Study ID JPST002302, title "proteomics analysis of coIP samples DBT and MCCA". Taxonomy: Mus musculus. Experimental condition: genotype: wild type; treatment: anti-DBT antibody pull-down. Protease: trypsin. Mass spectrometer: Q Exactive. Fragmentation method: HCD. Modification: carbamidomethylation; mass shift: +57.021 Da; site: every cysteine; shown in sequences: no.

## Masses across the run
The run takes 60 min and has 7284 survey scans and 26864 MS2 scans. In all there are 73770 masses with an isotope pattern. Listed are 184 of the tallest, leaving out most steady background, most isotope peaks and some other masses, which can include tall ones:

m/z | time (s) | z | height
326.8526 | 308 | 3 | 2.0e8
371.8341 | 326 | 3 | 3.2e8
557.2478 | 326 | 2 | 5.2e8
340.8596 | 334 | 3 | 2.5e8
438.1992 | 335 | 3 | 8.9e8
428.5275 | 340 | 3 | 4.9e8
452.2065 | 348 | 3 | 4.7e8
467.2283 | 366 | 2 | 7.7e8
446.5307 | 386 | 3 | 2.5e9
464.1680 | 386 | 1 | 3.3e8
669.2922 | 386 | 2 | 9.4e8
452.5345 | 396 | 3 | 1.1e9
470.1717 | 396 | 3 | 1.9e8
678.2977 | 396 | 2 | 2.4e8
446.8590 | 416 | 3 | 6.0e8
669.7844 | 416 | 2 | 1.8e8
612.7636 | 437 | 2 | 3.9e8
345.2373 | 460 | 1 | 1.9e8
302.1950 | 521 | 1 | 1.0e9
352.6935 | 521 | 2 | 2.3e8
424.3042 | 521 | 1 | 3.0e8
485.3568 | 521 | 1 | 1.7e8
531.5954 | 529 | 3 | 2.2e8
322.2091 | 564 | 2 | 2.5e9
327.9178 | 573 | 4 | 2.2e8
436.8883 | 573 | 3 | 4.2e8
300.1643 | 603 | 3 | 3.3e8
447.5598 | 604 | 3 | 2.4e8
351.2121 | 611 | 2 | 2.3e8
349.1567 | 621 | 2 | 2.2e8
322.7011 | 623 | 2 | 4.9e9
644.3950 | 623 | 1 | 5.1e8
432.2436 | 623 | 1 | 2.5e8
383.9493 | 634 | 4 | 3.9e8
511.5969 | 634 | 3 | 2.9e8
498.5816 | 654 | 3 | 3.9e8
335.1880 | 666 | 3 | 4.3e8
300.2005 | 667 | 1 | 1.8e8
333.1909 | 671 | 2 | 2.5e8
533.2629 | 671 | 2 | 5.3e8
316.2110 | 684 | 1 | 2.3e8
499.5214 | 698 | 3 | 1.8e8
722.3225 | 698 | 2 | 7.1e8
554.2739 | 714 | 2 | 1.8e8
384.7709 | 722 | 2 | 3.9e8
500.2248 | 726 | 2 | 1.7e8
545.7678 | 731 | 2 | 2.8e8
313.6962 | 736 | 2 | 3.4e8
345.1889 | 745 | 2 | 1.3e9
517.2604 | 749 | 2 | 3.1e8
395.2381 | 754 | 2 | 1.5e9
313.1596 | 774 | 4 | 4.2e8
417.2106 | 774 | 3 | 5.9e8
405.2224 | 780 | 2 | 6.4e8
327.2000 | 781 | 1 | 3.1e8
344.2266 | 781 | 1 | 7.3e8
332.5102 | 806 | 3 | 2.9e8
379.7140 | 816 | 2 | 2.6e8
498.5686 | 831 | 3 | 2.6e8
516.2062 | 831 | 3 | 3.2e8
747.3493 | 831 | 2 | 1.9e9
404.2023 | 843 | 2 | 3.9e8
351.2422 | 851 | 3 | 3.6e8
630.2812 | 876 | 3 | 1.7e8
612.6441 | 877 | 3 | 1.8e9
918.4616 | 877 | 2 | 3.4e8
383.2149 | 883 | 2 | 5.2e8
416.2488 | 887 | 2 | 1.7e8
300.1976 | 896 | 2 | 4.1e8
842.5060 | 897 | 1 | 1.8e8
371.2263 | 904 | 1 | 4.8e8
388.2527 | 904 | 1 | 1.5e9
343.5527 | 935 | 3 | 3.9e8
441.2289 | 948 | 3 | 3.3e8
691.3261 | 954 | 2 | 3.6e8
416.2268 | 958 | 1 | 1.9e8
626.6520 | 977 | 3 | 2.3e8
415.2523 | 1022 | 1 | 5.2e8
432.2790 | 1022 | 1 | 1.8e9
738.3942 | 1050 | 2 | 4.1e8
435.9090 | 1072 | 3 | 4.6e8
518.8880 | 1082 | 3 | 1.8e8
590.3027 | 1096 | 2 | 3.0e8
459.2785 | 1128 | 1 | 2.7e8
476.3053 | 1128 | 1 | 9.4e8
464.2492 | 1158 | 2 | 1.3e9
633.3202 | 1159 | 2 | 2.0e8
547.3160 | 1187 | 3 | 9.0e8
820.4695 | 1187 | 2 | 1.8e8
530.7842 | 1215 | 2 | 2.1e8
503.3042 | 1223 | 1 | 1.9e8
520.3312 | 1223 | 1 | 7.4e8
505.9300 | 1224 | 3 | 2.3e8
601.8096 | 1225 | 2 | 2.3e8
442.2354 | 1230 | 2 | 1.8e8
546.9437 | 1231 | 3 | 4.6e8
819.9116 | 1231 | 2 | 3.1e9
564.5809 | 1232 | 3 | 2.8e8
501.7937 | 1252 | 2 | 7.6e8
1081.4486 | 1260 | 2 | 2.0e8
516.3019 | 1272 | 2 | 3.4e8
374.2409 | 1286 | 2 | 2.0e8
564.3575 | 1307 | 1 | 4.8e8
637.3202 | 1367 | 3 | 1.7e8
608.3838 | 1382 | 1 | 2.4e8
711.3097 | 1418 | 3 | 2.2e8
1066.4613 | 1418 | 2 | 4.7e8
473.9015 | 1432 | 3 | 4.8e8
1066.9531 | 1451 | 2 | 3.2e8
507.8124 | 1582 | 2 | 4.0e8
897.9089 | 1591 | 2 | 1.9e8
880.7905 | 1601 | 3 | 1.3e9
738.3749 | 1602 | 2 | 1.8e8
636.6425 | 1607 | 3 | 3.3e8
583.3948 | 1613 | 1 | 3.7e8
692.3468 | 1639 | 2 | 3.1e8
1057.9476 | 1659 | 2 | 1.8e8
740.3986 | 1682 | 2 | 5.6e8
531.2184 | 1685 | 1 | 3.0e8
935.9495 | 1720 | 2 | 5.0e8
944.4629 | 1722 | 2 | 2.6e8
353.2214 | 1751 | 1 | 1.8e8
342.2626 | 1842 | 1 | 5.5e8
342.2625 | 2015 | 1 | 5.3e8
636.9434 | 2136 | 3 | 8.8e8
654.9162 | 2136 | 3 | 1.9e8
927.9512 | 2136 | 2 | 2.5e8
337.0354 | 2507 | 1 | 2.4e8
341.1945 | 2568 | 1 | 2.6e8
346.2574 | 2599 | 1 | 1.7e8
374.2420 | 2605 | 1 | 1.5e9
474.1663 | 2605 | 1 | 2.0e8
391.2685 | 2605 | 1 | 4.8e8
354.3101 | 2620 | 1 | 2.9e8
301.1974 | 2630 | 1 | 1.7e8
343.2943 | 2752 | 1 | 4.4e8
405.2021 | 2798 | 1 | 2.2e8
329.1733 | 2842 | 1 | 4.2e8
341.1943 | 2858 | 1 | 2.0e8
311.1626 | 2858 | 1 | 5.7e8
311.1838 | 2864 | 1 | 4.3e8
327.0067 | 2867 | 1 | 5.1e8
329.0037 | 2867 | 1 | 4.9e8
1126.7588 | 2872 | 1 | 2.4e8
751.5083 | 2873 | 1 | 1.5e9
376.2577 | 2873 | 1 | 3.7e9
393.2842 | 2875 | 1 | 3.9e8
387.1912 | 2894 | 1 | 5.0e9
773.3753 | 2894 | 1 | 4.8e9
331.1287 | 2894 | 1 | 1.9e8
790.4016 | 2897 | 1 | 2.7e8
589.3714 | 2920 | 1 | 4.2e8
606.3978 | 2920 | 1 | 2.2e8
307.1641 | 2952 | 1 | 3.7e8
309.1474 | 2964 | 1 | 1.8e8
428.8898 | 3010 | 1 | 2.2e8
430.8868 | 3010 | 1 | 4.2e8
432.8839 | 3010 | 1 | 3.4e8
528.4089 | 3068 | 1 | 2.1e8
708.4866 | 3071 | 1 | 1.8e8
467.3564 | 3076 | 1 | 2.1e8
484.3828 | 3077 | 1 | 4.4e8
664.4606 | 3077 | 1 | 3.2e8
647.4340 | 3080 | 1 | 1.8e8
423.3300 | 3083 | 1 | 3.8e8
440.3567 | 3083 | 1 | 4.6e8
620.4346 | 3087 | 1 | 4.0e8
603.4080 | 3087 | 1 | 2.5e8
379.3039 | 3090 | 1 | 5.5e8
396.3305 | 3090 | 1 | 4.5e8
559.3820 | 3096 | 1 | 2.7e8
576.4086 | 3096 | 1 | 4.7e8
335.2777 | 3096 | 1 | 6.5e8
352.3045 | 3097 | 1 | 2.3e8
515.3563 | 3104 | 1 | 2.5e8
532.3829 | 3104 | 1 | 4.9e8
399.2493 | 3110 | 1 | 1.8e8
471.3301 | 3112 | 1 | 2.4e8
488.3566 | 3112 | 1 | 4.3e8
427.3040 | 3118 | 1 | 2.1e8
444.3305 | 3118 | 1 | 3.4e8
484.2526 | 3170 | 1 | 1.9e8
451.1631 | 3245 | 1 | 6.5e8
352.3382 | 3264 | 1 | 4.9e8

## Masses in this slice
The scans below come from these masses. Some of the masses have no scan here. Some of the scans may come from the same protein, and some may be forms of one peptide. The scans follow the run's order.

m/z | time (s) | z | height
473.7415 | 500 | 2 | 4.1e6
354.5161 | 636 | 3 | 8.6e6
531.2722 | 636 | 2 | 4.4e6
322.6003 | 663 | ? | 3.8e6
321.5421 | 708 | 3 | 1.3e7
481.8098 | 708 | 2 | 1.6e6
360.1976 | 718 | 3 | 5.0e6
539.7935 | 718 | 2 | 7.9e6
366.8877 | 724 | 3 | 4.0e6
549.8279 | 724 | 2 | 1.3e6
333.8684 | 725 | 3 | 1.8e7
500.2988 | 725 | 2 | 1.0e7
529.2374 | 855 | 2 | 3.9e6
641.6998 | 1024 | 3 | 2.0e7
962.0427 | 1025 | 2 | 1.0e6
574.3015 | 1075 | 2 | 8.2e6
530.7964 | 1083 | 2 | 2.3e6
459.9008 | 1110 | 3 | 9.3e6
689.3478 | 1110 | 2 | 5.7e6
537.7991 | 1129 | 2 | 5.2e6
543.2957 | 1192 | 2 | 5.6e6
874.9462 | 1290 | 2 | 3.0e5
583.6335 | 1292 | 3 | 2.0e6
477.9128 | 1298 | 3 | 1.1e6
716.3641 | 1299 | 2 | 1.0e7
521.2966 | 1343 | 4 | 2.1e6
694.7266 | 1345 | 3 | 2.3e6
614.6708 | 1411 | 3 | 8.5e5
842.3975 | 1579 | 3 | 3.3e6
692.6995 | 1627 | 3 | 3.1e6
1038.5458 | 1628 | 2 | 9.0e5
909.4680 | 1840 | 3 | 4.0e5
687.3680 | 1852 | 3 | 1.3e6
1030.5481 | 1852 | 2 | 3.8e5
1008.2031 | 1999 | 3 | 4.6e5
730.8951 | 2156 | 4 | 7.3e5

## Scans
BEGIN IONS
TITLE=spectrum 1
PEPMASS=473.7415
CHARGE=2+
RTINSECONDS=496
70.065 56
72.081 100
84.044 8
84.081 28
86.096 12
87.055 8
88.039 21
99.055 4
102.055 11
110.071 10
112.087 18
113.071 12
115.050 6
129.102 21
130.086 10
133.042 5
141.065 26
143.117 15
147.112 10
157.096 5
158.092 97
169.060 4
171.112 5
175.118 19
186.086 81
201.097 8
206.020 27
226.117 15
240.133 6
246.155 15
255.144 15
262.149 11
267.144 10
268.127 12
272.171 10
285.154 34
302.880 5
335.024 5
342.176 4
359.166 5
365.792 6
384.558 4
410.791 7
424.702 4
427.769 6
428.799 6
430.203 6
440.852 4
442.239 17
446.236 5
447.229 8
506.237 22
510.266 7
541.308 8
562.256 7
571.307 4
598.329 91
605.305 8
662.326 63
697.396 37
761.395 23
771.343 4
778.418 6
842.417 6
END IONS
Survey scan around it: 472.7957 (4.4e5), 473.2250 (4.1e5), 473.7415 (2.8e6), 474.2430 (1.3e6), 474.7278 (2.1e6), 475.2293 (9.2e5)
Best match: NAVGVSM[Oxidation]PR
Match probability: 0.99
Next best: none found
Source protein: Titin (Ttn, A2ASS6)
Fragment annotation:
- immonium P, 70.065
- immonium V, 72.081
- a1, 87.055
- immonium R-NH3, 112.087
- int(VG-CO), 129.102
- int(AV-CO), 143.117
- int(VG), 157.096
- a2, 158.092
- b2-NH3, 169.060
- int(AV), 171.112
- y1, 175.118
- b2, 186.086
- y2-NH3, 255.144
- b3-H2O, 267.144
- b3-NH3, 268.127
- y2, 272.171
- b3, 285.154
- b4, 342.176
- y4-CH4SO, 442.239
- y4, 506.237
- b6-H2O, 510.266
- y5-CH4SO, 541.308
- y6-CH4SO, 598.329
- y5, 605.305
- y6, 662.326
- y7-CH4SO, 697.396
- y7, 761.395

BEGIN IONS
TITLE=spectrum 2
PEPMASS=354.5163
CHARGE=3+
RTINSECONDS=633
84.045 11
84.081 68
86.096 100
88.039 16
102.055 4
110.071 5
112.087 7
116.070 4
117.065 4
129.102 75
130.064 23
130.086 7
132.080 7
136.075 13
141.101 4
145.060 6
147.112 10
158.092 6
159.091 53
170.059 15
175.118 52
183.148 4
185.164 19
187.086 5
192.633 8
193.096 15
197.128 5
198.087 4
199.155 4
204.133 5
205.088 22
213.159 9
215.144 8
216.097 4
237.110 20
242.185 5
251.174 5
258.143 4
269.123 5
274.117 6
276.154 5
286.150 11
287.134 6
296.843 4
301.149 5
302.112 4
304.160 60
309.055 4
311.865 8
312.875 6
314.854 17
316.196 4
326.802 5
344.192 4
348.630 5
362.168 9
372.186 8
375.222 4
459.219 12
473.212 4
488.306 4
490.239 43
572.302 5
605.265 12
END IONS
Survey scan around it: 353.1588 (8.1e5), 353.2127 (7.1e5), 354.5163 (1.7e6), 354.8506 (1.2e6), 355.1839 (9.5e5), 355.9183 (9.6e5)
Best match: LKGSADWER
Match probability: 0.95
Next best: none found
Source protein: Titin (Ttn, A2ASS6)
Fragment annotation:
- immonium E-H2O, 84.045
- immonium K-NH3, 84.081
- immonium L/I, 86.096
- immonium D, 88.039
- immonium E, 102.055
- immonium R-NH3, 112.087
- int(GS-CO), 117.065
- b3-H2O 2+, 141.101
- int(GS), 145.060
- y1-NH3, 158.092
- immonium W, 159.091
- y1, 175.118
- int(GSA-H2O), 198.087
- int(GSA), 216.097
- y3-NH3 2+, 237.110
- b2, 242.185
- int(DW-CO), 274.117
- y2-H2O, 286.150
- y2-NH3, 287.134
- int(DW), 302.112
- y2, 304.160
- int(KGSA), 344.192
- y3-NH3, 473.212
- y3, 490.239
- b6, 572.302
- y4, 605.265

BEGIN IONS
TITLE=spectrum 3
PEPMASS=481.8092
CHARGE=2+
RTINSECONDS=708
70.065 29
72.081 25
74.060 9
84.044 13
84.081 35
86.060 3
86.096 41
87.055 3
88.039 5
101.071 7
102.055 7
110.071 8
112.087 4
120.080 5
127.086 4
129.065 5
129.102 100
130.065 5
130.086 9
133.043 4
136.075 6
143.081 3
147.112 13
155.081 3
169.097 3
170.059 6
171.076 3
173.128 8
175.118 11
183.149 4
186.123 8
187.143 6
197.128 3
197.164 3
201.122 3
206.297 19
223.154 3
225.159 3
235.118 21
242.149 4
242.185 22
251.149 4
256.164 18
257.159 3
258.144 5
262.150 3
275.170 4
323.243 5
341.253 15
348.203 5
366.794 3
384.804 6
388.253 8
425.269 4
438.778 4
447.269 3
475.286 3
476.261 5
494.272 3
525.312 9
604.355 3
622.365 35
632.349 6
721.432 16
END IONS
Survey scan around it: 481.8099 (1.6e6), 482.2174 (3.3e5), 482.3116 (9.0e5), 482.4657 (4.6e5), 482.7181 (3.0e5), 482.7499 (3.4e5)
Best match: LKVPHLQK
Match probability: 0.99
Next best: none found
Source protein: Titin (Ttn, A2ASS6)
Fragment annotation:
- immonium P, 70.065
- immonium V, 72.081
- immonium Q-NH3, 84.044
- immonium K-NH3, 84.081
- immonium L/I, 86.096
- immonium Q, 101.071
- immonium H, 110.071
- y1-H2O, 129.102
- y1-NH3, 130.086
- y1, 147.112
- b2-NH3, 225.159
- b2, 242.185
- y2-H2O, 257.159
- y2-NH3, 258.144
- y2, 275.170
- b3-H2O, 323.243
- b3, 341.253
- int(PHL), 348.203
- y3, 388.253
- y7 2+, 425.269
- int(VPHL), 447.269
- int(PHLQ), 476.261
- y4, 525.312
- y5, 622.365
- y6, 721.432

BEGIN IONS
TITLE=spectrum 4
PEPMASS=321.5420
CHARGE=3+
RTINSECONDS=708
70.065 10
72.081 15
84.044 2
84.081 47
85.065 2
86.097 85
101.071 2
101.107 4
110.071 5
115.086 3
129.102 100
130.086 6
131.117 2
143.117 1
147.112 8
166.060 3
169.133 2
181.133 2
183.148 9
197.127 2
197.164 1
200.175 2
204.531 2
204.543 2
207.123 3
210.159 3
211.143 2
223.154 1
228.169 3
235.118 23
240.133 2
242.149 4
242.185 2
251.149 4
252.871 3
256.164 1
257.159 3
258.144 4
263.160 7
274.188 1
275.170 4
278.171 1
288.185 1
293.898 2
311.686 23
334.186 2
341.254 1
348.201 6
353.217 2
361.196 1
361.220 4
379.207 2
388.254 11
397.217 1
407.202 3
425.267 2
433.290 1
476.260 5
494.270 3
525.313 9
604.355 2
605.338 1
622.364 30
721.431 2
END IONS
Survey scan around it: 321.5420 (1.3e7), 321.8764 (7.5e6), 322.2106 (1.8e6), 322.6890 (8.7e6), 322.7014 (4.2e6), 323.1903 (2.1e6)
The same neutral mass as scan 3, at another charge and at about the same time. The peaks in common include that scan's b3, y1, y2, y3, y4, y5, y6 and y7 2+.
Best match: LKVPHLQK
Match probability: 0.99
Next best: none found
Source protein: Titin (Ttn, A2ASS6)
Fragment annotation:
- immonium P, 70.065
- immonium V, 72.081
- immonium Q-NH3, 84.044
- immonium K-NH3, 84.081
- immonium L/I, 86.097
- immonium Q, 101.071
- immonium K, 101.107
- immonium H, 110.071
- y1-H2O, 129.102
- y1-NH3, 130.086
- y1, 147.112
- int(VP-CO), 169.133
- int(VP), 197.127
- int(KV-CO), 200.175
- int(PH-CO), 207.123
- b4-NH3 2+, 211.143
- int(HL-CO), 223.154
- int(KV), 228.169
- int(PH), 235.118
- int(LQ), 242.149
- b2, 242.185
- int(HL), 251.149
- y2-H2O, 257.159
- y2-NH3, 258.144
- y4 2+, 263.160
- y2, 275.170
- b5 2+, 288.185
- y5 2+, 311.686
- int(VPH), 334.186
- b3, 341.254
- int(PHL), 348.201
- y6 2+, 361.220
- int(HLQ), 379.207
- y3, 388.254
- y7 2+, 425.267
- int(PHLQ), 476.260
- y4, 525.313
- y5-NH3, 605.338
- y5, 622.364
- y6, 721.431

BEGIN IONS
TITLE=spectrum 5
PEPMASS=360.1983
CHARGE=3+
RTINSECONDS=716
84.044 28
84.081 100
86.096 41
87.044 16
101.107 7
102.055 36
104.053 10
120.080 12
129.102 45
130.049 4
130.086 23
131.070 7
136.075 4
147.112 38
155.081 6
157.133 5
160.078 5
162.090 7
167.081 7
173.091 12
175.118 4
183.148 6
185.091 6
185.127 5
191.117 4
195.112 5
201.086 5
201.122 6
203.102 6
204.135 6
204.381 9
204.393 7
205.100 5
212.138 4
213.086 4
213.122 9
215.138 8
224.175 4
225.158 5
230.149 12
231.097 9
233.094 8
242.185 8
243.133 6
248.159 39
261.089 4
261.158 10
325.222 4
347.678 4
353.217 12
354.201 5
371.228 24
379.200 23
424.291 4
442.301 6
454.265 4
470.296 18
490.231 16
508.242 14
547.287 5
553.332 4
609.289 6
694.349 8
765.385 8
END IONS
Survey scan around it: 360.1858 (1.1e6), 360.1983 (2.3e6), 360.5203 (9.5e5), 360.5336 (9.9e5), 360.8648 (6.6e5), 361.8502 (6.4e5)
Best match: KLEVTEMTK
Match probability: 0.99
Next best: none found
Source protein: Titin (Ttn, A2ASS6)
Fragment annotation:
- immonium E-H2O, 84.044
- immonium K-NH3, 84.081
- immonium L/I, 86.096
- a1, 101.107
- immonium E, 102.055
- immonium M, 104.053
- y1-H2O, 129.102
- y1-NH3, 130.086
- y1, 147.112
- b2-H2O, 224.175
- b2-NH3, 225.158
- y2-H2O, 230.149
- b2, 242.185
- y2, 248.159
- b3-H2O, 353.217
- b3, 371.228
- y3, 379.200
- a4, 442.301
- b4, 470.296
- y4-H2O, 490.231
- y4, 508.242
- b5-H2O, 553.332
- y5, 609.289

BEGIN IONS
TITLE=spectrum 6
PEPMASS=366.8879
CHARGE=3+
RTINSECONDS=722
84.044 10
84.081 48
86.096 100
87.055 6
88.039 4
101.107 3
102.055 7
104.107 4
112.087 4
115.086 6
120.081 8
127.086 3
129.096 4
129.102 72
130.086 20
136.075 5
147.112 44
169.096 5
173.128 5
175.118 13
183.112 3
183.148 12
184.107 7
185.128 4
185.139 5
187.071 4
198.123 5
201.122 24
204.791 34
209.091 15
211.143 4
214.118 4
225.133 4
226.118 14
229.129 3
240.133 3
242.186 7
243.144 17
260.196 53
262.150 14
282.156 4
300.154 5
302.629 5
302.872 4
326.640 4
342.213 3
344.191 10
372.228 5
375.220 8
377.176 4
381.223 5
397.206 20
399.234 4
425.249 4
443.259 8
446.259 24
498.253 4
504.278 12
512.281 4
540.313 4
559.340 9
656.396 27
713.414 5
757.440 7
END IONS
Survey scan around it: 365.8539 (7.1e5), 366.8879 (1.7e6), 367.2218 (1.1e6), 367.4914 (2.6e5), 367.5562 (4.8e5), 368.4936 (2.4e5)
Best match: VNKTPIADLK
Match probability: 0.99
Next best: none found
Source protein: Titin (Ttn, A2ASS6)
Fragment annotation:
- immonium K-NH3, 84.081
- immonium L/I, 86.096
- immonium N, 87.055
- immonium D, 88.039
- immonium K, 101.107
- y1-H2O, 129.102
- y1-NH3, 130.086
- y1, 147.112
- int(PI-CO), 183.148
- int(IA), 185.128
- int(AD), 187.071
- int(PI), 211.143
- b2, 214.118
- y2-H2O, 242.186
- int(NK), 243.144
- y2, 260.196
- int(IAD), 300.154
- b3, 342.213
- int(NKT), 344.191
- y3, 375.220
- int(PIAD), 397.206
- b4-H2O, 425.249
- b4, 443.259
- y4, 446.259
- b5, 540.313
- y5, 559.340
- y6, 656.396
- y7, 757.440

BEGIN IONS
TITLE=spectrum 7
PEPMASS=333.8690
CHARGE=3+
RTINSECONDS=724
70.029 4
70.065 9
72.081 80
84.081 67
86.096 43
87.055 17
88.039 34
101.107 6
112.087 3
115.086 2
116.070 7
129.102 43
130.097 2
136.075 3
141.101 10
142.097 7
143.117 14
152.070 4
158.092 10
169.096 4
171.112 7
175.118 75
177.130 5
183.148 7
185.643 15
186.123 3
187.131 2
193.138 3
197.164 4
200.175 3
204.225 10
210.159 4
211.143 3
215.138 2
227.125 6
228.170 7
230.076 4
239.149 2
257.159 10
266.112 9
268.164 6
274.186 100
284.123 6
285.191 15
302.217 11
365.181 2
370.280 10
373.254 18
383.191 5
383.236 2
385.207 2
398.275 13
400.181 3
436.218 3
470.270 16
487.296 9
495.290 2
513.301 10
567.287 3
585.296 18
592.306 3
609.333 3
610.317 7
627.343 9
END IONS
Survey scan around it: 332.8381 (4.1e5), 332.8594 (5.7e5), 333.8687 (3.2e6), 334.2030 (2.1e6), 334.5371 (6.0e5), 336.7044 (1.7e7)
Best match: KVGIDNVVR
Match probability: 0.99
Next best: none found
Source protein: Titin (Ttn, A2ASS6)
Fragment annotation:
- immonium V, 72.081
- immonium K-NH3, 84.081
- immonium L/I, 86.096
- immonium N, 87.055
- immonium D, 88.039
- a1, 101.107
- immonium R-NH3, 112.087
- int(GI-CO), 143.117
- y1-NH3, 158.092
- int(GI), 171.112
- y1, 175.118
- y3 2+, 187.131
- a2, 200.175
- b2-H2O, 210.159
- b2-NH3, 211.143
- b2, 228.170
- int(DN), 230.076
- b3-NH3, 268.164
- y2, 274.186
- b3, 285.191
- a4, 370.280
- y3, 373.254
- int(VGID), 385.207
- b4, 398.275
- int(GIDN), 400.181
- y4-NH3, 470.270
- y4, 487.296
- b5-H2O, 495.290
- b5, 513.301
- y5-NH3, 585.296
- b6-H2O, 609.333
- b6-NH3, 610.317
- b6, 627.343

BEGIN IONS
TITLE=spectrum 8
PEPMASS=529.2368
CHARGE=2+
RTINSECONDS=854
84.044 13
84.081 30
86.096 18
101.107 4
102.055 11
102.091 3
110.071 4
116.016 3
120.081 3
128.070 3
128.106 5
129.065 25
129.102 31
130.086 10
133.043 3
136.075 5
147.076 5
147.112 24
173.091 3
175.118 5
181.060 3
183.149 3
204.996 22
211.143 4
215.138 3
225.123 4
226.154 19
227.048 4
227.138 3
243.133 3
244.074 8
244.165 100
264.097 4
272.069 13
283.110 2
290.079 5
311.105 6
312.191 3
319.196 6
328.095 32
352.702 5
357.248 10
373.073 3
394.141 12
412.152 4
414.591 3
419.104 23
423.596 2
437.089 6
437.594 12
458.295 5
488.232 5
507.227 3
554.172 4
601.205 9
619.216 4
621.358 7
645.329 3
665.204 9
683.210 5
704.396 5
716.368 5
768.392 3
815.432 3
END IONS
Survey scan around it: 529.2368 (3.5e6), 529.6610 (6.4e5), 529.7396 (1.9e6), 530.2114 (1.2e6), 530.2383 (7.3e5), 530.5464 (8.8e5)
Best match: ECM[Oxidation]YTIPK
Match probability: 0.99
Next best: none found
Source protein: Titin (Ttn, A2ASS6)
Fragment annotation:
- immonium E-H2O, 84.044
- immonium K-NH3, 84.081
- immonium L/I, 86.096
- immonium K, 101.107
- a1, 102.055
- y1-H2O, 129.102
- y1-NH3, 130.086
- immonium C(cam), 133.043
- immonium Y, 136.075
- y1, 147.112
- y2-H2O, 226.154
- y2-NH3, 227.138
- y2, 244.165
- b2-H2O, 272.069
- b2, 290.079
- int(TIP), 312.191
- y3, 357.248
- int(M[Oxidation]YT-H2O), 394.141
- int(M[Oxidation]YT), 412.152
- b3-H2O, 419.104
- y4, 458.295
- y5, 621.358
- b5-H2O, 683.210
- y6-CH4SO, 704.396
- y6, 768.392

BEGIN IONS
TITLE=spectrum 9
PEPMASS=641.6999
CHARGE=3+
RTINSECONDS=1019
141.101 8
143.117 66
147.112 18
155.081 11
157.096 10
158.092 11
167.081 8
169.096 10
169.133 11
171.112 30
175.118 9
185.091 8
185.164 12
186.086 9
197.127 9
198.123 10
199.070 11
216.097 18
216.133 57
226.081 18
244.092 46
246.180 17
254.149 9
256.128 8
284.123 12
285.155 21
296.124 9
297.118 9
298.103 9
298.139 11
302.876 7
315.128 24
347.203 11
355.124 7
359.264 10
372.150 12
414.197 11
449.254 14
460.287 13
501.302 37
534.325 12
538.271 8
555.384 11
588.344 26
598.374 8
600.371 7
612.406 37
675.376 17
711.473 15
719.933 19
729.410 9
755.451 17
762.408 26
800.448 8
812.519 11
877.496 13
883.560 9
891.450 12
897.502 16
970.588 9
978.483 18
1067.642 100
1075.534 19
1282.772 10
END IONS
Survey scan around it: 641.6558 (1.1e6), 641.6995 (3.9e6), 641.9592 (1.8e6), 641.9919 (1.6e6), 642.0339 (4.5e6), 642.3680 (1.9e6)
Best match: AVNEAGVSKPSATVGPVIVK
Match probability: 0.99
Next best: none found
Source protein: Titin (Ttn, A2ASS6)
Fragment annotation:
- a2, 143.117
- y1, 147.112
- b2, 171.112
- y2, 246.180
- int(VGP), 254.149
- int(PSA), 256.128
- b3, 285.155
- int(NEA-H2O), 297.118
- int(NEA), 315.128
- y3, 359.264
- int(NEAG), 372.150
- b4, 414.197
- y11 2+, 534.325
- y5, 555.384
- y12 2+, 598.374
- y6, 612.406
- y7, 711.473
- y15 2+, 719.933
- y16 2+, 755.451
- y8, 812.519
- y9, 883.560
- y10, 970.588
- y11, 1067.642
- y13, 1282.772

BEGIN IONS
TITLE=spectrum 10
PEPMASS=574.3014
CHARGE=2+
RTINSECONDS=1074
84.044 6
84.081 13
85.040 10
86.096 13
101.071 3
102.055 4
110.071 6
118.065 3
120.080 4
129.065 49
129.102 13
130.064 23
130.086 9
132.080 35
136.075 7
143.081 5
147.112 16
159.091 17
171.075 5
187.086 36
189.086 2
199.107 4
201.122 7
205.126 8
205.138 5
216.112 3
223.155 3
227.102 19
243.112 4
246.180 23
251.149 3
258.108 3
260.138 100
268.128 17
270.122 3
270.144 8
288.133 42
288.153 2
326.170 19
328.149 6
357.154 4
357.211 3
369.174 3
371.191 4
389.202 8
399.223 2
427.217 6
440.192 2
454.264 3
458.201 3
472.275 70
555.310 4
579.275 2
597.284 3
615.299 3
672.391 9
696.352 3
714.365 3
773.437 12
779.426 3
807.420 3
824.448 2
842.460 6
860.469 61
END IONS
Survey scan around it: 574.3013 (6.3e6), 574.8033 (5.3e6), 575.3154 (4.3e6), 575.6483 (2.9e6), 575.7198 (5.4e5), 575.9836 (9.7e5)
Best match: TWSTVTPEVK
Match probability: 0.99
Next best: none found
Source protein: Titin (Ttn, A2ASS6)
Fragment annotation:
- immonium E-H2O, 84.044
- immonium K-NH3, 84.081
- immonium E, 102.055
- y1-H2O, 129.102
- y1-NH3, 130.086
- y1, 147.112
- immonium W, 159.091
- int(ST-H2O), 171.075
- int(ST), 189.086
- int(TP), 199.107
- int(TV), 201.122
- int(PE), 227.102
- y2, 246.180
- a2, 260.138
- b2-H2O, 270.122
- int(STV-H2O), 270.144
- b2, 288.133
- int(STV), 288.153
- int(PEV), 326.170
- int(TPE), 328.149
- b3-H2O, 357.154
- y3-H2O, 357.211
- int(STVT), 389.202
- int(TVTP), 399.223
- int(VTPE), 427.217
- y4-H2O, 454.264
- b4-H2O, 458.201
- y4, 472.275
- y5-H2O, 555.310
- y6, 672.391
- y7, 773.437
- y8-H2O, 842.460
- y8, 860.469

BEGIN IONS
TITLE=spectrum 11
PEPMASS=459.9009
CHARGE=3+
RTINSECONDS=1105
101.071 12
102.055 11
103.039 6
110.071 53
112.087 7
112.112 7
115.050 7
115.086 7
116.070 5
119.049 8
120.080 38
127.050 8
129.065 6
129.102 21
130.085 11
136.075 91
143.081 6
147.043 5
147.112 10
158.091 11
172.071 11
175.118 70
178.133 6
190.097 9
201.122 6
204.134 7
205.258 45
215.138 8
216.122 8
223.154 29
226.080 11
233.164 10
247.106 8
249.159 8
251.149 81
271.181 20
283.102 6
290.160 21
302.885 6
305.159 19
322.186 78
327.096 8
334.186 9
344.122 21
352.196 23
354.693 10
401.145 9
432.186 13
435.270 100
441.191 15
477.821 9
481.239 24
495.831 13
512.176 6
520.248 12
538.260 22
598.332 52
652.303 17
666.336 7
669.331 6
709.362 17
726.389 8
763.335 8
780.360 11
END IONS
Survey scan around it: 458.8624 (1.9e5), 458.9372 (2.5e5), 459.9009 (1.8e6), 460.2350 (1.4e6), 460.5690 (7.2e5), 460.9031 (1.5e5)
Best match: HLTEGNQYLFR
Match probability: 0.99
Next best: none found
Source protein: Titin (Ttn, A2ASS6)
Fragment annotation:
- immonium Q, 101.071
- immonium E, 102.055
- immonium H, 110.071
- immonium R-NH3, 112.087
- immonium F, 120.080
- immonium Y, 136.075
- y1-NH3, 158.091
- int(GN), 172.071
- y1, 175.118
- int(LT), 215.138
- a2, 223.154
- b2, 251.149
- y2-NH3, 305.159
- y2, 322.186
- b3-H2O, 334.186
- b3, 352.196
- y3, 435.270
- b4, 481.239
- b5-H2O, 520.248
- b5, 538.260
- y4, 598.332
- b6, 652.303
- y5-NH3, 709.362
- y5, 726.389
- b7-NH3, 763.335
- b7, 780.360

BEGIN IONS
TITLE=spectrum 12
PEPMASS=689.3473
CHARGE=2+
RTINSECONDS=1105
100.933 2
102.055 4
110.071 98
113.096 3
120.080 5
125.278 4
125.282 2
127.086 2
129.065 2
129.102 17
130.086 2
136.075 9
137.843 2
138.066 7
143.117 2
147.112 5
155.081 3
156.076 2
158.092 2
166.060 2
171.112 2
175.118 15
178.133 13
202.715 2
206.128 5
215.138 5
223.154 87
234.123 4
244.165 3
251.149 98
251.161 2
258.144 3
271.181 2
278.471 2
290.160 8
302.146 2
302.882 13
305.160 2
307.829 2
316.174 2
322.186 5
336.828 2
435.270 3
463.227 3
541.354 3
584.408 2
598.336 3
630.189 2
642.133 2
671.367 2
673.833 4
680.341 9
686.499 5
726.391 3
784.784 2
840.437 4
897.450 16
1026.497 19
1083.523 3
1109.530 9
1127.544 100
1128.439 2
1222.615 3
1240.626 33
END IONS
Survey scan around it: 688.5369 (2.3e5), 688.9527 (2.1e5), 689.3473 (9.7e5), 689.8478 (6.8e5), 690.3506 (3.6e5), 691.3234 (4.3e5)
The same neutral mass as scan 11, in a different charge state and at about the same time. Shared peaks include scan 11's b2, y1, y2, y3, y4 and y5.
Best match: HLTEGNQYLFR
Match probability: 0.99
Next best: none found
Source protein: Titin (Ttn, A2ASS6)
Fragment annotation:
- immonium E, 102.055
- immonium H, 110.071
- immonium F, 120.080
- immonium Y, 136.075
- y1-NH3, 158.092
- y1, 175.118
- int(LT), 215.138
- a2, 223.154
- b2, 251.149
- y2-NH3, 305.160
- y2, 322.186
- y3, 435.270
- b4-H2O, 463.227
- y4, 598.336
- prec-H2O 2+, 680.341
- y5, 726.391
- y6, 840.437
- y7, 897.450
- y8, 1026.497
- y9-H2O, 1109.530
- y9, 1127.544
- y10-H2O, 1222.615
- y10, 1240.626

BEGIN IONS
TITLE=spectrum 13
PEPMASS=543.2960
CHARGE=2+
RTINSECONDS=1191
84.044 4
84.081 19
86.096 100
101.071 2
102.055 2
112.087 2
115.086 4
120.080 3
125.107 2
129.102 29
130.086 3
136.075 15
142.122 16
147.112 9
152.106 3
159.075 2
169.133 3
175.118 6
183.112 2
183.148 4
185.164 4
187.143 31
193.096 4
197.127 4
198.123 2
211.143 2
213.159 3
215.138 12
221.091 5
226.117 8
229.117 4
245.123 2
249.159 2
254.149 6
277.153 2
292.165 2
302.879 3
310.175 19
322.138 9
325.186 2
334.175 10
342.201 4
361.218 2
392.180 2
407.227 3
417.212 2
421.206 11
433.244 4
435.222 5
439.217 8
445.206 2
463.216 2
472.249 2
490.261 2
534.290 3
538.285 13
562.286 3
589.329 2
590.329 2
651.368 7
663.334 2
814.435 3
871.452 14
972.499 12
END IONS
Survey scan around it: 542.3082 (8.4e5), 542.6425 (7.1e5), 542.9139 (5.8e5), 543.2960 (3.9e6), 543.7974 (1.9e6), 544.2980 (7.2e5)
Best match: ITGYIVEYK
Match probability: 0.99
Next best: none found
Source protein: Titin (Ttn, A2ASS6)
Fragment annotation:
- immonium E-H2O, 84.044
- immonium K-NH3, 84.081
- immonium L/I, 86.096
- immonium E, 102.055
- y1-H2O, 129.102
- y1-NH3, 130.086
- immonium Y, 136.075
- y1, 147.112
- int(TG), 159.075
- int(IV-CO), 185.164
- a2, 187.143
- int(GY-CO), 193.096
- b2-H2O, 197.127
- int(IV), 213.159
- b2, 215.138
- int(GY), 221.091
- int(VE), 229.117
- int(YI-CO), 249.159
- b3-H2O, 254.149
- int(YI), 277.153
- y2-H2O, 292.165
- y2, 310.175
- int(TGY), 322.138
- int(GYI), 334.175
- int(IVE), 342.201
- int(VEY), 392.180
- a4, 407.227
- b4-H2O, 417.212
- y3-H2O, 421.206
- int(GYIV), 433.244
- b4, 435.222
- y3, 439.217
- prec-H2O 2+, 534.290
- y4, 538.285
- y5, 651.368
- y6, 814.435
- y7, 871.452
- y8, 972.499

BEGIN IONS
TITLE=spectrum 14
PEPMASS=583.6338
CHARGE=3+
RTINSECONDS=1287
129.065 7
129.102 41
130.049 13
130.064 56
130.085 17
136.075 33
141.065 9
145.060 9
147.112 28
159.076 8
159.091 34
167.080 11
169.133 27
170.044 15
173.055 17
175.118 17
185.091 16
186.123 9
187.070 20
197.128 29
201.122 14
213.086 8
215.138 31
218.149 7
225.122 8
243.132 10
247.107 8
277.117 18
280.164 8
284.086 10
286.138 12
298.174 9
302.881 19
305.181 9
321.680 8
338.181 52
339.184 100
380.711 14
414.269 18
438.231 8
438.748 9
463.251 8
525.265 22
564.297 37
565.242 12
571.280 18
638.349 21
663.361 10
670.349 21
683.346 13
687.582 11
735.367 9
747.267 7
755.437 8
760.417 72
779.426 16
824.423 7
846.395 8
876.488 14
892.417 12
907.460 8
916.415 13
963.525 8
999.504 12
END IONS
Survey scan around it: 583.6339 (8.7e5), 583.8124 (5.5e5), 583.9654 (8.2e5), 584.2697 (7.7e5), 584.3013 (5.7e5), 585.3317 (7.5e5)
Best match: ELGKDIWM[Oxidation]PVTSASAK
Match probability: 0.99
Next best: none found
Source protein: Titin (Ttn, A2ASS6)
Fragment annotation:
- y1-H2O, 129.102
- y1-NH3, 130.085
- y1, 147.112
- immonium W, 159.091
- y2-NH3, 201.122
- a2, 215.138
- y2, 218.149
- b2-H2O, 225.122
- b2, 243.132
- int(PVT-H2O), 280.164
- int(PVT), 298.174
- y3, 305.181
- y8 2+, 380.711
- y5, 463.251
- b5-H2O, 525.265
- y6, 564.297
- b6-H2O, 638.349
- y7, 663.361
- y8, 760.417
- b7-H2O, 824.423

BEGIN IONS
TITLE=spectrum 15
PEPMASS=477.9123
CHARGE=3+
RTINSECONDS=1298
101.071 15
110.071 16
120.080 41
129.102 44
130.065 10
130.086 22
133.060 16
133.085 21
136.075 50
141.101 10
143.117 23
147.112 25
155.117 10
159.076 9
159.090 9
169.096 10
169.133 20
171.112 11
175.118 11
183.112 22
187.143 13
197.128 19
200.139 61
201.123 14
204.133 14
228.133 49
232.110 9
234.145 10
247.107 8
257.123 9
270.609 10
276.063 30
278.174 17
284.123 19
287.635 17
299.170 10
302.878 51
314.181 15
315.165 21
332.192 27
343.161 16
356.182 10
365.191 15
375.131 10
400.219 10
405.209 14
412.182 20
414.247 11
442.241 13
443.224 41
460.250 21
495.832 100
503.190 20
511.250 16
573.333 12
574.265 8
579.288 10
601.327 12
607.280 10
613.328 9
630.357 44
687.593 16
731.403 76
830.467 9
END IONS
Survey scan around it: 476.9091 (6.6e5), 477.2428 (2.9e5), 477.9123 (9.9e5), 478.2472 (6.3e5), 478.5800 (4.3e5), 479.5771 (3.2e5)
Best match: NLDCVVTGLQQGK
Match probability: 0.99
Next best: none found
Source protein: Titin (Ttn, A2ASS6)
Fragment annotation:
- immonium Q, 101.071
- y1-H2O, 129.102
- y1-NH3, 130.086
- y1, 147.112
- a2, 200.139
- y2, 204.133
- b2, 228.133
- int(GLQ), 299.170
- y3-H2O, 314.181
- a3, 315.165
- y3, 332.192
- b3, 343.161
- int(DCV), 375.131
- int(TGLQ), 400.219
- y4-H2O, 442.241
- y4-NH3, 443.224
- y4, 460.250
- b4, 503.190
- y5, 573.333
- y6-NH3, 613.328
- y6, 630.357
- y7, 731.403
- y8, 830.467

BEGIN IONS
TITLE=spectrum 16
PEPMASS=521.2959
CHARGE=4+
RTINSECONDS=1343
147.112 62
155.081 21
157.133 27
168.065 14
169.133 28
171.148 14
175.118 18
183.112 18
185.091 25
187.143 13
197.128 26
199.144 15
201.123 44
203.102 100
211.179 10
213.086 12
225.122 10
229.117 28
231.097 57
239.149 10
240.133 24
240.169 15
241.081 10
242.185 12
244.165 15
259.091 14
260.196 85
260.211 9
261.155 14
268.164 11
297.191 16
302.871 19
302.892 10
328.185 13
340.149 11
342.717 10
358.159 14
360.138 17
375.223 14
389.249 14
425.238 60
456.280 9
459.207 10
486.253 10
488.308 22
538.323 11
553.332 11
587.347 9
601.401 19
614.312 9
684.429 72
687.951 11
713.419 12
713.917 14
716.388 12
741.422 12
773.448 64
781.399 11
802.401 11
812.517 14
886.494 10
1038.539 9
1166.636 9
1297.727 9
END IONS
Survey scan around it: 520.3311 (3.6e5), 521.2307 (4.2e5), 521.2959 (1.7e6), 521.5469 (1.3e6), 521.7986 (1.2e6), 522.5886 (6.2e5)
Best match: TEEVVVKEDLQKPVLDLK
Match probability: 0.99
Next best: none found
Source protein: Titin (Ttn, A2ASS6)
Fragment annotation:
- y1, 147.112
- a2, 203.102
- b2-H2O, 213.086
- b2, 231.097
- y2-H2O, 242.185
- y2, 260.196
- int(EVV), 328.185
- int(EEV-H2O), 340.149
- y6 2+, 342.717
- int(EEV), 358.159
- b3, 360.138
- y3, 375.223
- int(PVLD), 425.238
- int(VVKE), 456.280
- b4, 459.207
- int(KEDL), 486.253
- y4, 488.308
- int(PVLDL), 538.323
- y6, 684.429
- y12 2+, 713.419
- y12 2+ M+1, 713.917
- y7, 812.517
- y11, 1297.727

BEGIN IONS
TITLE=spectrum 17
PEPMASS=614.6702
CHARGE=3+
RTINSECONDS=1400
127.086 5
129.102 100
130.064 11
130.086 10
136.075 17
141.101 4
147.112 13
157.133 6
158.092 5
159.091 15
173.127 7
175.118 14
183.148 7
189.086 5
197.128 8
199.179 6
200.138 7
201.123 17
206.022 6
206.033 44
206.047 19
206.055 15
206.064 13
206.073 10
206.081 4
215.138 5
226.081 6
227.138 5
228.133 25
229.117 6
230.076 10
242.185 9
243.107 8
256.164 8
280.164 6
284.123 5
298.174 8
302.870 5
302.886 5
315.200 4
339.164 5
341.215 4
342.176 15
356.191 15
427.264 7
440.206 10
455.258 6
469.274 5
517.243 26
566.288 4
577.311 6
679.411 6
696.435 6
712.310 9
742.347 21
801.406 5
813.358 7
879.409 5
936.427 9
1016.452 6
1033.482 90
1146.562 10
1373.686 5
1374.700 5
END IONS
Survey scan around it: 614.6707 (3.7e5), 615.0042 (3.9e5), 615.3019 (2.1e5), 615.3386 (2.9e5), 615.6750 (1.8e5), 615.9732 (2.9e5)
Best match: LKVQNLLPGHEYQFR
Match probability: 0.98
Next best: none found
Source protein: Titin (Ttn, A2ASS6)
Fragment annotation:
- immonium Y, 136.075
- y1-NH3, 158.092
- y1, 175.118
- b2, 242.185
- int(NLL), 341.215
- int(VQN), 342.176
- int(QNL), 356.191
- y6 2+, 440.206
- int(VQNL), 455.258
- int(QNLL), 469.274
- y8 2+, 517.243
- b6-NH3, 679.411
- b6, 696.435
- y5, 742.347
- y6, 879.409
- y7, 936.427
- y8-NH3, 1016.452
- y8, 1033.482
- y9, 1146.562
- y11, 1373.686
- y11 M+1, 1374.700

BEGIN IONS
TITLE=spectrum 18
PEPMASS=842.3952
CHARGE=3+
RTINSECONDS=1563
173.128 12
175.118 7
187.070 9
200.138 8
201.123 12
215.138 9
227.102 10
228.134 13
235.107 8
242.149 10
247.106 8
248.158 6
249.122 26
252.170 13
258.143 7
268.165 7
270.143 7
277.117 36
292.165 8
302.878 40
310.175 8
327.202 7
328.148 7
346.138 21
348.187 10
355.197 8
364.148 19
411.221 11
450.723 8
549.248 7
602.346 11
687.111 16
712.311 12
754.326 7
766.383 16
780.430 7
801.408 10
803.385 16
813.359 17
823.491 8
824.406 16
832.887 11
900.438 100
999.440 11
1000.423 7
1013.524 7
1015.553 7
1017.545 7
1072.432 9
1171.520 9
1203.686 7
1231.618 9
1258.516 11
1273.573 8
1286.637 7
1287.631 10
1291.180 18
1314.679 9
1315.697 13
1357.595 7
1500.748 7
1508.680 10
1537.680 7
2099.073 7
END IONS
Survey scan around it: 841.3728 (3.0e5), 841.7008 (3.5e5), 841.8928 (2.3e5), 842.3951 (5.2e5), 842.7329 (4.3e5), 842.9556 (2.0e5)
Best match: FESISADQM[Oxidation]TLSWLPPKDDGGSK
Match probability: 0.90
Next best: none found
Source protein: Titin (Ttn, A2ASS6)
Fragment annotation:
- a2, 249.122
- b2, 277.117
- b3-H2O, 346.138
- y4, 348.187
- b3, 364.148
- y9 2+, 450.723
- y8, 803.385
- y15 2+, 824.406
- y9, 900.438
- y10, 1013.524
- y12, 1286.637
- y12 M+1, 1287.631
- y14, 1500.748

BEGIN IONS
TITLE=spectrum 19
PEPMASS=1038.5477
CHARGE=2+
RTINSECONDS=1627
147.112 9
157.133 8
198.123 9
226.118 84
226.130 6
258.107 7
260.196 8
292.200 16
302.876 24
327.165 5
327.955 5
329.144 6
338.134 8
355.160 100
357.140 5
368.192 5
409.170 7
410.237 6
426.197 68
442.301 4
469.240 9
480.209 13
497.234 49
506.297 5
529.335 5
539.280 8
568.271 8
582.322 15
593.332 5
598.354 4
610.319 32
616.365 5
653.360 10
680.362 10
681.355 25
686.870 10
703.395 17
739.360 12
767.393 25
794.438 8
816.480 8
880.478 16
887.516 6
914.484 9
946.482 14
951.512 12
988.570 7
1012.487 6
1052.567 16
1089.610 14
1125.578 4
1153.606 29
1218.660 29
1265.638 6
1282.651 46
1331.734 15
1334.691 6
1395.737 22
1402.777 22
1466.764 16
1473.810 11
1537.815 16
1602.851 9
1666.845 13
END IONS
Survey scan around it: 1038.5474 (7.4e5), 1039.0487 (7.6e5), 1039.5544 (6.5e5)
Best match: ALPQEAAIETTAISSSM[Oxidation]VIK
Match probability: 0.99
Next best: none found
Source protein: Titin (Ttn, A2ASS6)
Fragment annotation:
- y1, 147.112
- a2, 157.133
- y2, 260.196
- int(QEA), 329.144
- int(PQE), 355.160
- b4, 410.237
- int(PQEA), 426.197
- y4-CH4SO, 442.301
- int(PQEAA), 497.234
- y4, 506.297
- y5-CH4SO, 529.335
- b5, 539.280
- a6, 582.322
- y5, 593.332
- b6, 610.319
- y6-CH4SO, 616.365
- a7, 653.360
- y6, 680.362
- b7, 681.355
- y7-CH4SO, 703.395
- y7, 767.393
- b8, 794.438
- y8-CH4SO, 816.480
- y8, 880.478
- y9-CH4SO, 887.516
- y18-CH4SO 2+, 914.484
- y18 2+, 946.482
- y9, 951.512
- y10-CH4SO, 988.570
- y10, 1052.567
- y11-CH4SO, 1089.610
- b11, 1125.578
- y11, 1153.606
- y12-CH4SO, 1218.660
- y12-NH3, 1265.638
- y12, 1282.651
- y13-CH4SO, 1331.734
- y13, 1395.737
- y14-CH4SO, 1402.777
- y14, 1466.764
- y15-CH4SO, 1473.810
- y15, 1537.815
- y16-CH4SO, 1602.851
- y16, 1666.845

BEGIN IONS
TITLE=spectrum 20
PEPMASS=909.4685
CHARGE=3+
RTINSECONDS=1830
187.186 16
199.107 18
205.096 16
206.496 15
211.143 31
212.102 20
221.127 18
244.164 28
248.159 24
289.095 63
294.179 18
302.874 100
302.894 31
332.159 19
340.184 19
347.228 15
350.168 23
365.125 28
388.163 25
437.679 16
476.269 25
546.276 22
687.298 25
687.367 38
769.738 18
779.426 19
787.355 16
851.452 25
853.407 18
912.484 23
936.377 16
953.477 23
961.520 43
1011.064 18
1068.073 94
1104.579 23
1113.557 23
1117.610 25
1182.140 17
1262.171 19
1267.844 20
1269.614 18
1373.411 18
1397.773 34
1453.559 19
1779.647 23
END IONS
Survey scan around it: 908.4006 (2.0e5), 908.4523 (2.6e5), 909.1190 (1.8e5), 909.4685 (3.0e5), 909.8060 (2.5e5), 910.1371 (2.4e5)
Best match: GFCQVNVVDRPGPPVGPVIFDEVTK
Match probability: 0.99
Next best: none found
Source protein: Titin (Ttn, A2ASS6)
Fragment annotation:
- b2, 205.096
- y2, 248.159
- int(PPV), 294.179
- y3, 347.228
- b3, 365.125
- int(CQV), 388.163
- y4, 476.269
- b7-H2O, 787.355
- y7, 851.452
- y18 2+, 961.520
- y19 2+, 1011.064
- y20 2+, 1068.073
- y10, 1104.579
- y21 2+, 1117.610
- y13, 1397.773

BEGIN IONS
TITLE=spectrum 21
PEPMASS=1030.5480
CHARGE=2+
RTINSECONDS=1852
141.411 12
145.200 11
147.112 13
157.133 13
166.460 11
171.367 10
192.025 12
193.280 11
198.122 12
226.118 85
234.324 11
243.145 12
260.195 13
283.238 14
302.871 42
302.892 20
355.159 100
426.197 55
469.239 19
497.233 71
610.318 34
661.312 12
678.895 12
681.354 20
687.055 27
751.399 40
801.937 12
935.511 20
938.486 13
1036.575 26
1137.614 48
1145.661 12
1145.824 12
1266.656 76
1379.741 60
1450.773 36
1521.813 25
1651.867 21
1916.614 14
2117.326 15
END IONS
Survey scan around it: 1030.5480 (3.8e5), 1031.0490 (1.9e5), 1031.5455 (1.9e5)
Compared with scan 19, this peptide measures about 16.00 Da lighter. Recurring here: scan 19's b6, b7, y1 and y2. Moved by the same mass: that scan's y7 to 751.399, y9 to 935.511, y10 to 1036.575, y11 to 1137.614, y12 to 1266.656.
Best match: ALPQEAAIETTAISSSMVIK
Match probability: 0.99
Next best: none found
Source protein: Titin (Ttn, A2ASS6)
Fragment annotation:
- y1, 147.112
- a2, 157.133
- int(PQ-CO), 198.122
- int(PQ), 226.118
- y2, 260.195
- int(PQE), 355.159
- int(PQEA), 426.197
- int(PQEAA), 497.233
- b6, 610.318
- b7, 681.354
- y7, 751.399
- y9, 935.511
- y18 2+, 938.486
- y10, 1036.575
- y11, 1137.614
- y12, 1266.656
- y13, 1379.741
- y14, 1450.773
- y15, 1521.813

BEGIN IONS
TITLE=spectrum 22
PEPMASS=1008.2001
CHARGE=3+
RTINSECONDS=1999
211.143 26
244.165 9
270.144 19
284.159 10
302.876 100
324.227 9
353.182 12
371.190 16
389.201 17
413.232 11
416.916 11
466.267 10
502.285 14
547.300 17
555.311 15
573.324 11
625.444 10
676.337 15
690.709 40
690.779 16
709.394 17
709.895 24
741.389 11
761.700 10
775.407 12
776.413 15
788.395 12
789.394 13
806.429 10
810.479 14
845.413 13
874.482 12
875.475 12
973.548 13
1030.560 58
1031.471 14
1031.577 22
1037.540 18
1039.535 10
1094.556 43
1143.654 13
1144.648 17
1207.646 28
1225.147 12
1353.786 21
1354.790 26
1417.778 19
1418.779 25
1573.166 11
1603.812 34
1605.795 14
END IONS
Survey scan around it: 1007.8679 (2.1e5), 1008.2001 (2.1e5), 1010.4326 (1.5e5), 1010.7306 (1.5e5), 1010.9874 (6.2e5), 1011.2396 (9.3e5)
Best match: SSITLAWGKPVYDGGAPIIGYVVEM[Oxidation]RPK with an M+2 precursor
Match probability: 0.90
Next best: none found
Source protein: Titin (Ttn, A2ASS6)
Fragment annotation:
- y2, 244.165
- b3-H2O, 270.144
- int(PII), 324.227
- b4-H2O, 371.190
- b4, 389.201
- b5, 502.285
- y4, 547.300
- b6-H2O, 555.311
- b6, 573.324
- y5, 676.337
- y12 2+, 709.394
- y12 2+ M+1, 709.895
- b7-H2O, 741.389
- y6, 775.407
- y6 M+1, 776.413
- y7-CH4SO, 810.479
- y7, 874.482
- y8-CH4SO, 973.548
- y9-CH4SO, 1030.560
- y8, 1037.540
- y9, 1094.556
- y10-CH4SO, 1143.654
- y10, 1207.646
- y12-CH4SO, 1353.786
- y12-CH4SO M+1, 1354.790
- y12, 1417.778
- y12 M+1, 1418.779
- b16, 1603.812

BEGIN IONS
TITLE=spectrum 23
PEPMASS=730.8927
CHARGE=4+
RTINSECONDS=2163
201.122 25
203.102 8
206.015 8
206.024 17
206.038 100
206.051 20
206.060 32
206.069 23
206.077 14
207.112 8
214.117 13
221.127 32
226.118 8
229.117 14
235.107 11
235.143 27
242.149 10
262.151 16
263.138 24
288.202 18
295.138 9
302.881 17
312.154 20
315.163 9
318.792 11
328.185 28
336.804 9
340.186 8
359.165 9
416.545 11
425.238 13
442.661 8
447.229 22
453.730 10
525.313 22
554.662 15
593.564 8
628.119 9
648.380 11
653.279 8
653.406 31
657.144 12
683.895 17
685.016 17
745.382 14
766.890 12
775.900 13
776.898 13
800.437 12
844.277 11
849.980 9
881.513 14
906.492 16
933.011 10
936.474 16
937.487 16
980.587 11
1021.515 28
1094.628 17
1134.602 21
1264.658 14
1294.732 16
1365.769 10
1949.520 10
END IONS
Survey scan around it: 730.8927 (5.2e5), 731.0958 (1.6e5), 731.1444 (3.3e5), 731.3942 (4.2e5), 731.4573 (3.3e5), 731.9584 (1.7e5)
Best match: YVITATNPAGSFVAYATVNVLDKPGPVR
Match probability: 0.90
Next best: none found
Source protein: Titin (Ttn, A2ASS6)
Fragment annotation:
- int(PAG), 226.118
- a2, 235.143
- b2, 263.138
- int(TVN), 315.163
- int(VLD), 328.185
- y5, 525.313
- y6, 653.406
- b7-H2O, 745.382
- y15 2+, 800.437
- y16 2+, 849.980
- y8, 881.513
- y9, 980.587
- y10, 1094.628
- y25-NH3 2+, 1264.658
- y12, 1294.732
- y13, 1365.769

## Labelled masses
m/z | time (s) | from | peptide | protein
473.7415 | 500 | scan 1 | NAVGVSM[Oxidation]PR | Ttn
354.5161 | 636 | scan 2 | LKGSADWER | Ttn
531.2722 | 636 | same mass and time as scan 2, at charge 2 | LKGSADWER | Ttn
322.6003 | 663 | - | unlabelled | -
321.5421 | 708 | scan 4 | LKVPHLQK | Ttn
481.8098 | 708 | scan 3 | LKVPHLQK | Ttn
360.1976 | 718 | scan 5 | KLEVTEMTK | Ttn
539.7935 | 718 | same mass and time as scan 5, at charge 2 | KLEVTEMTK | Ttn
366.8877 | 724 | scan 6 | VNKTPIADLK | Ttn
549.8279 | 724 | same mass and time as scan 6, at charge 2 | VNKTPIADLK | Ttn
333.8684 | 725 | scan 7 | KVGIDNVVR | Ttn
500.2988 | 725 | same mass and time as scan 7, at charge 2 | KVGIDNVVR | Ttn
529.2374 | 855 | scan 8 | ECM[Oxidation]YTIPK | Ttn
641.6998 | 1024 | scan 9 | AVNEAGVSKPSATVGPVIVK | Ttn
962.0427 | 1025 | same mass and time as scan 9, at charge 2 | AVNEAGVSKPSATVGPVIVK | Ttn
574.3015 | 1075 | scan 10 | TWSTVTPEVK | Ttn
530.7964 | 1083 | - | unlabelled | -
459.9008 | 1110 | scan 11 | HLTEGNQYLFR | Ttn
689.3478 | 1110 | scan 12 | HLTEGNQYLFR | Ttn
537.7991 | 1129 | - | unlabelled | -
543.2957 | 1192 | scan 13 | ITGYIVEYK | Ttn
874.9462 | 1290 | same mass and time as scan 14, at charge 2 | ELGKDIWM[Oxidation]PVTSASAK | Ttn
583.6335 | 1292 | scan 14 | ELGKDIWM[Oxidation]PVTSASAK | Ttn
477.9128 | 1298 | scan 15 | NLDCVVTGLQQGK | Ttn
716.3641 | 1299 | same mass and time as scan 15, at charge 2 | NLDCVVTGLQQGK | Ttn
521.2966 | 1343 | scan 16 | TEEVVVKEDLQKPVLDLK | Ttn
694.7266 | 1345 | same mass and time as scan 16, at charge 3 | TEEVVVKEDLQKPVLDLK | Ttn
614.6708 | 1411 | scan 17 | LKVQNLLPGHEYQFR | Ttn
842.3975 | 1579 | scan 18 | FESISADQM[Oxidation]TLSWLPPKDDGGSK | Ttn
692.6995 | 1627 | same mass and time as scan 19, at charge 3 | ALPQEAAIETTAISSSM[Oxidation]VIK | Ttn
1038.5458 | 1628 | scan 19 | ALPQEAAIETTAISSSM[Oxidation]VIK | Ttn
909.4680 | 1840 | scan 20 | GFCQVNVVDRPGPPVGPVIFDEVTK | Ttn
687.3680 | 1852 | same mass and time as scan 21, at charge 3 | ALPQEAAIETTAISSSMVIK | Ttn
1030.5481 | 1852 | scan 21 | ALPQEAAIETTAISSSMVIK | Ttn
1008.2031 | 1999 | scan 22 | SSITLAWGKPVYDGGAPIIGYVVEM[Oxidation]RPK with an M+2 precursor | Ttn
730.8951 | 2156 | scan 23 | YVITATNPAGSFVAYATVNVLDKPGPVR | Ttn

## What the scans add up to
- Scans 1, 2, 3, 4, 5, 6, 7, 8, 9, 10, 11, 12, 13, 14, 15, 16, 17, 18, 19, 20, 21, 22 and 23: 20 peptides of Titin (Ttn, A2ASS6). These scans cover residues 17882-17901, 18015-18037, 18062-18069, 18241-18249, 18353-18372, 18691-18715, 18742-18757, 19161-19171, 19253-19265, 19452-19459, 19541-19550, 19930-19938, 19978-19995, 20063-20090, 20244-20258, 20300-20327, 20431-20439, 20533-20542, 20593-20601 and 20666-20674 of its 35213 residues.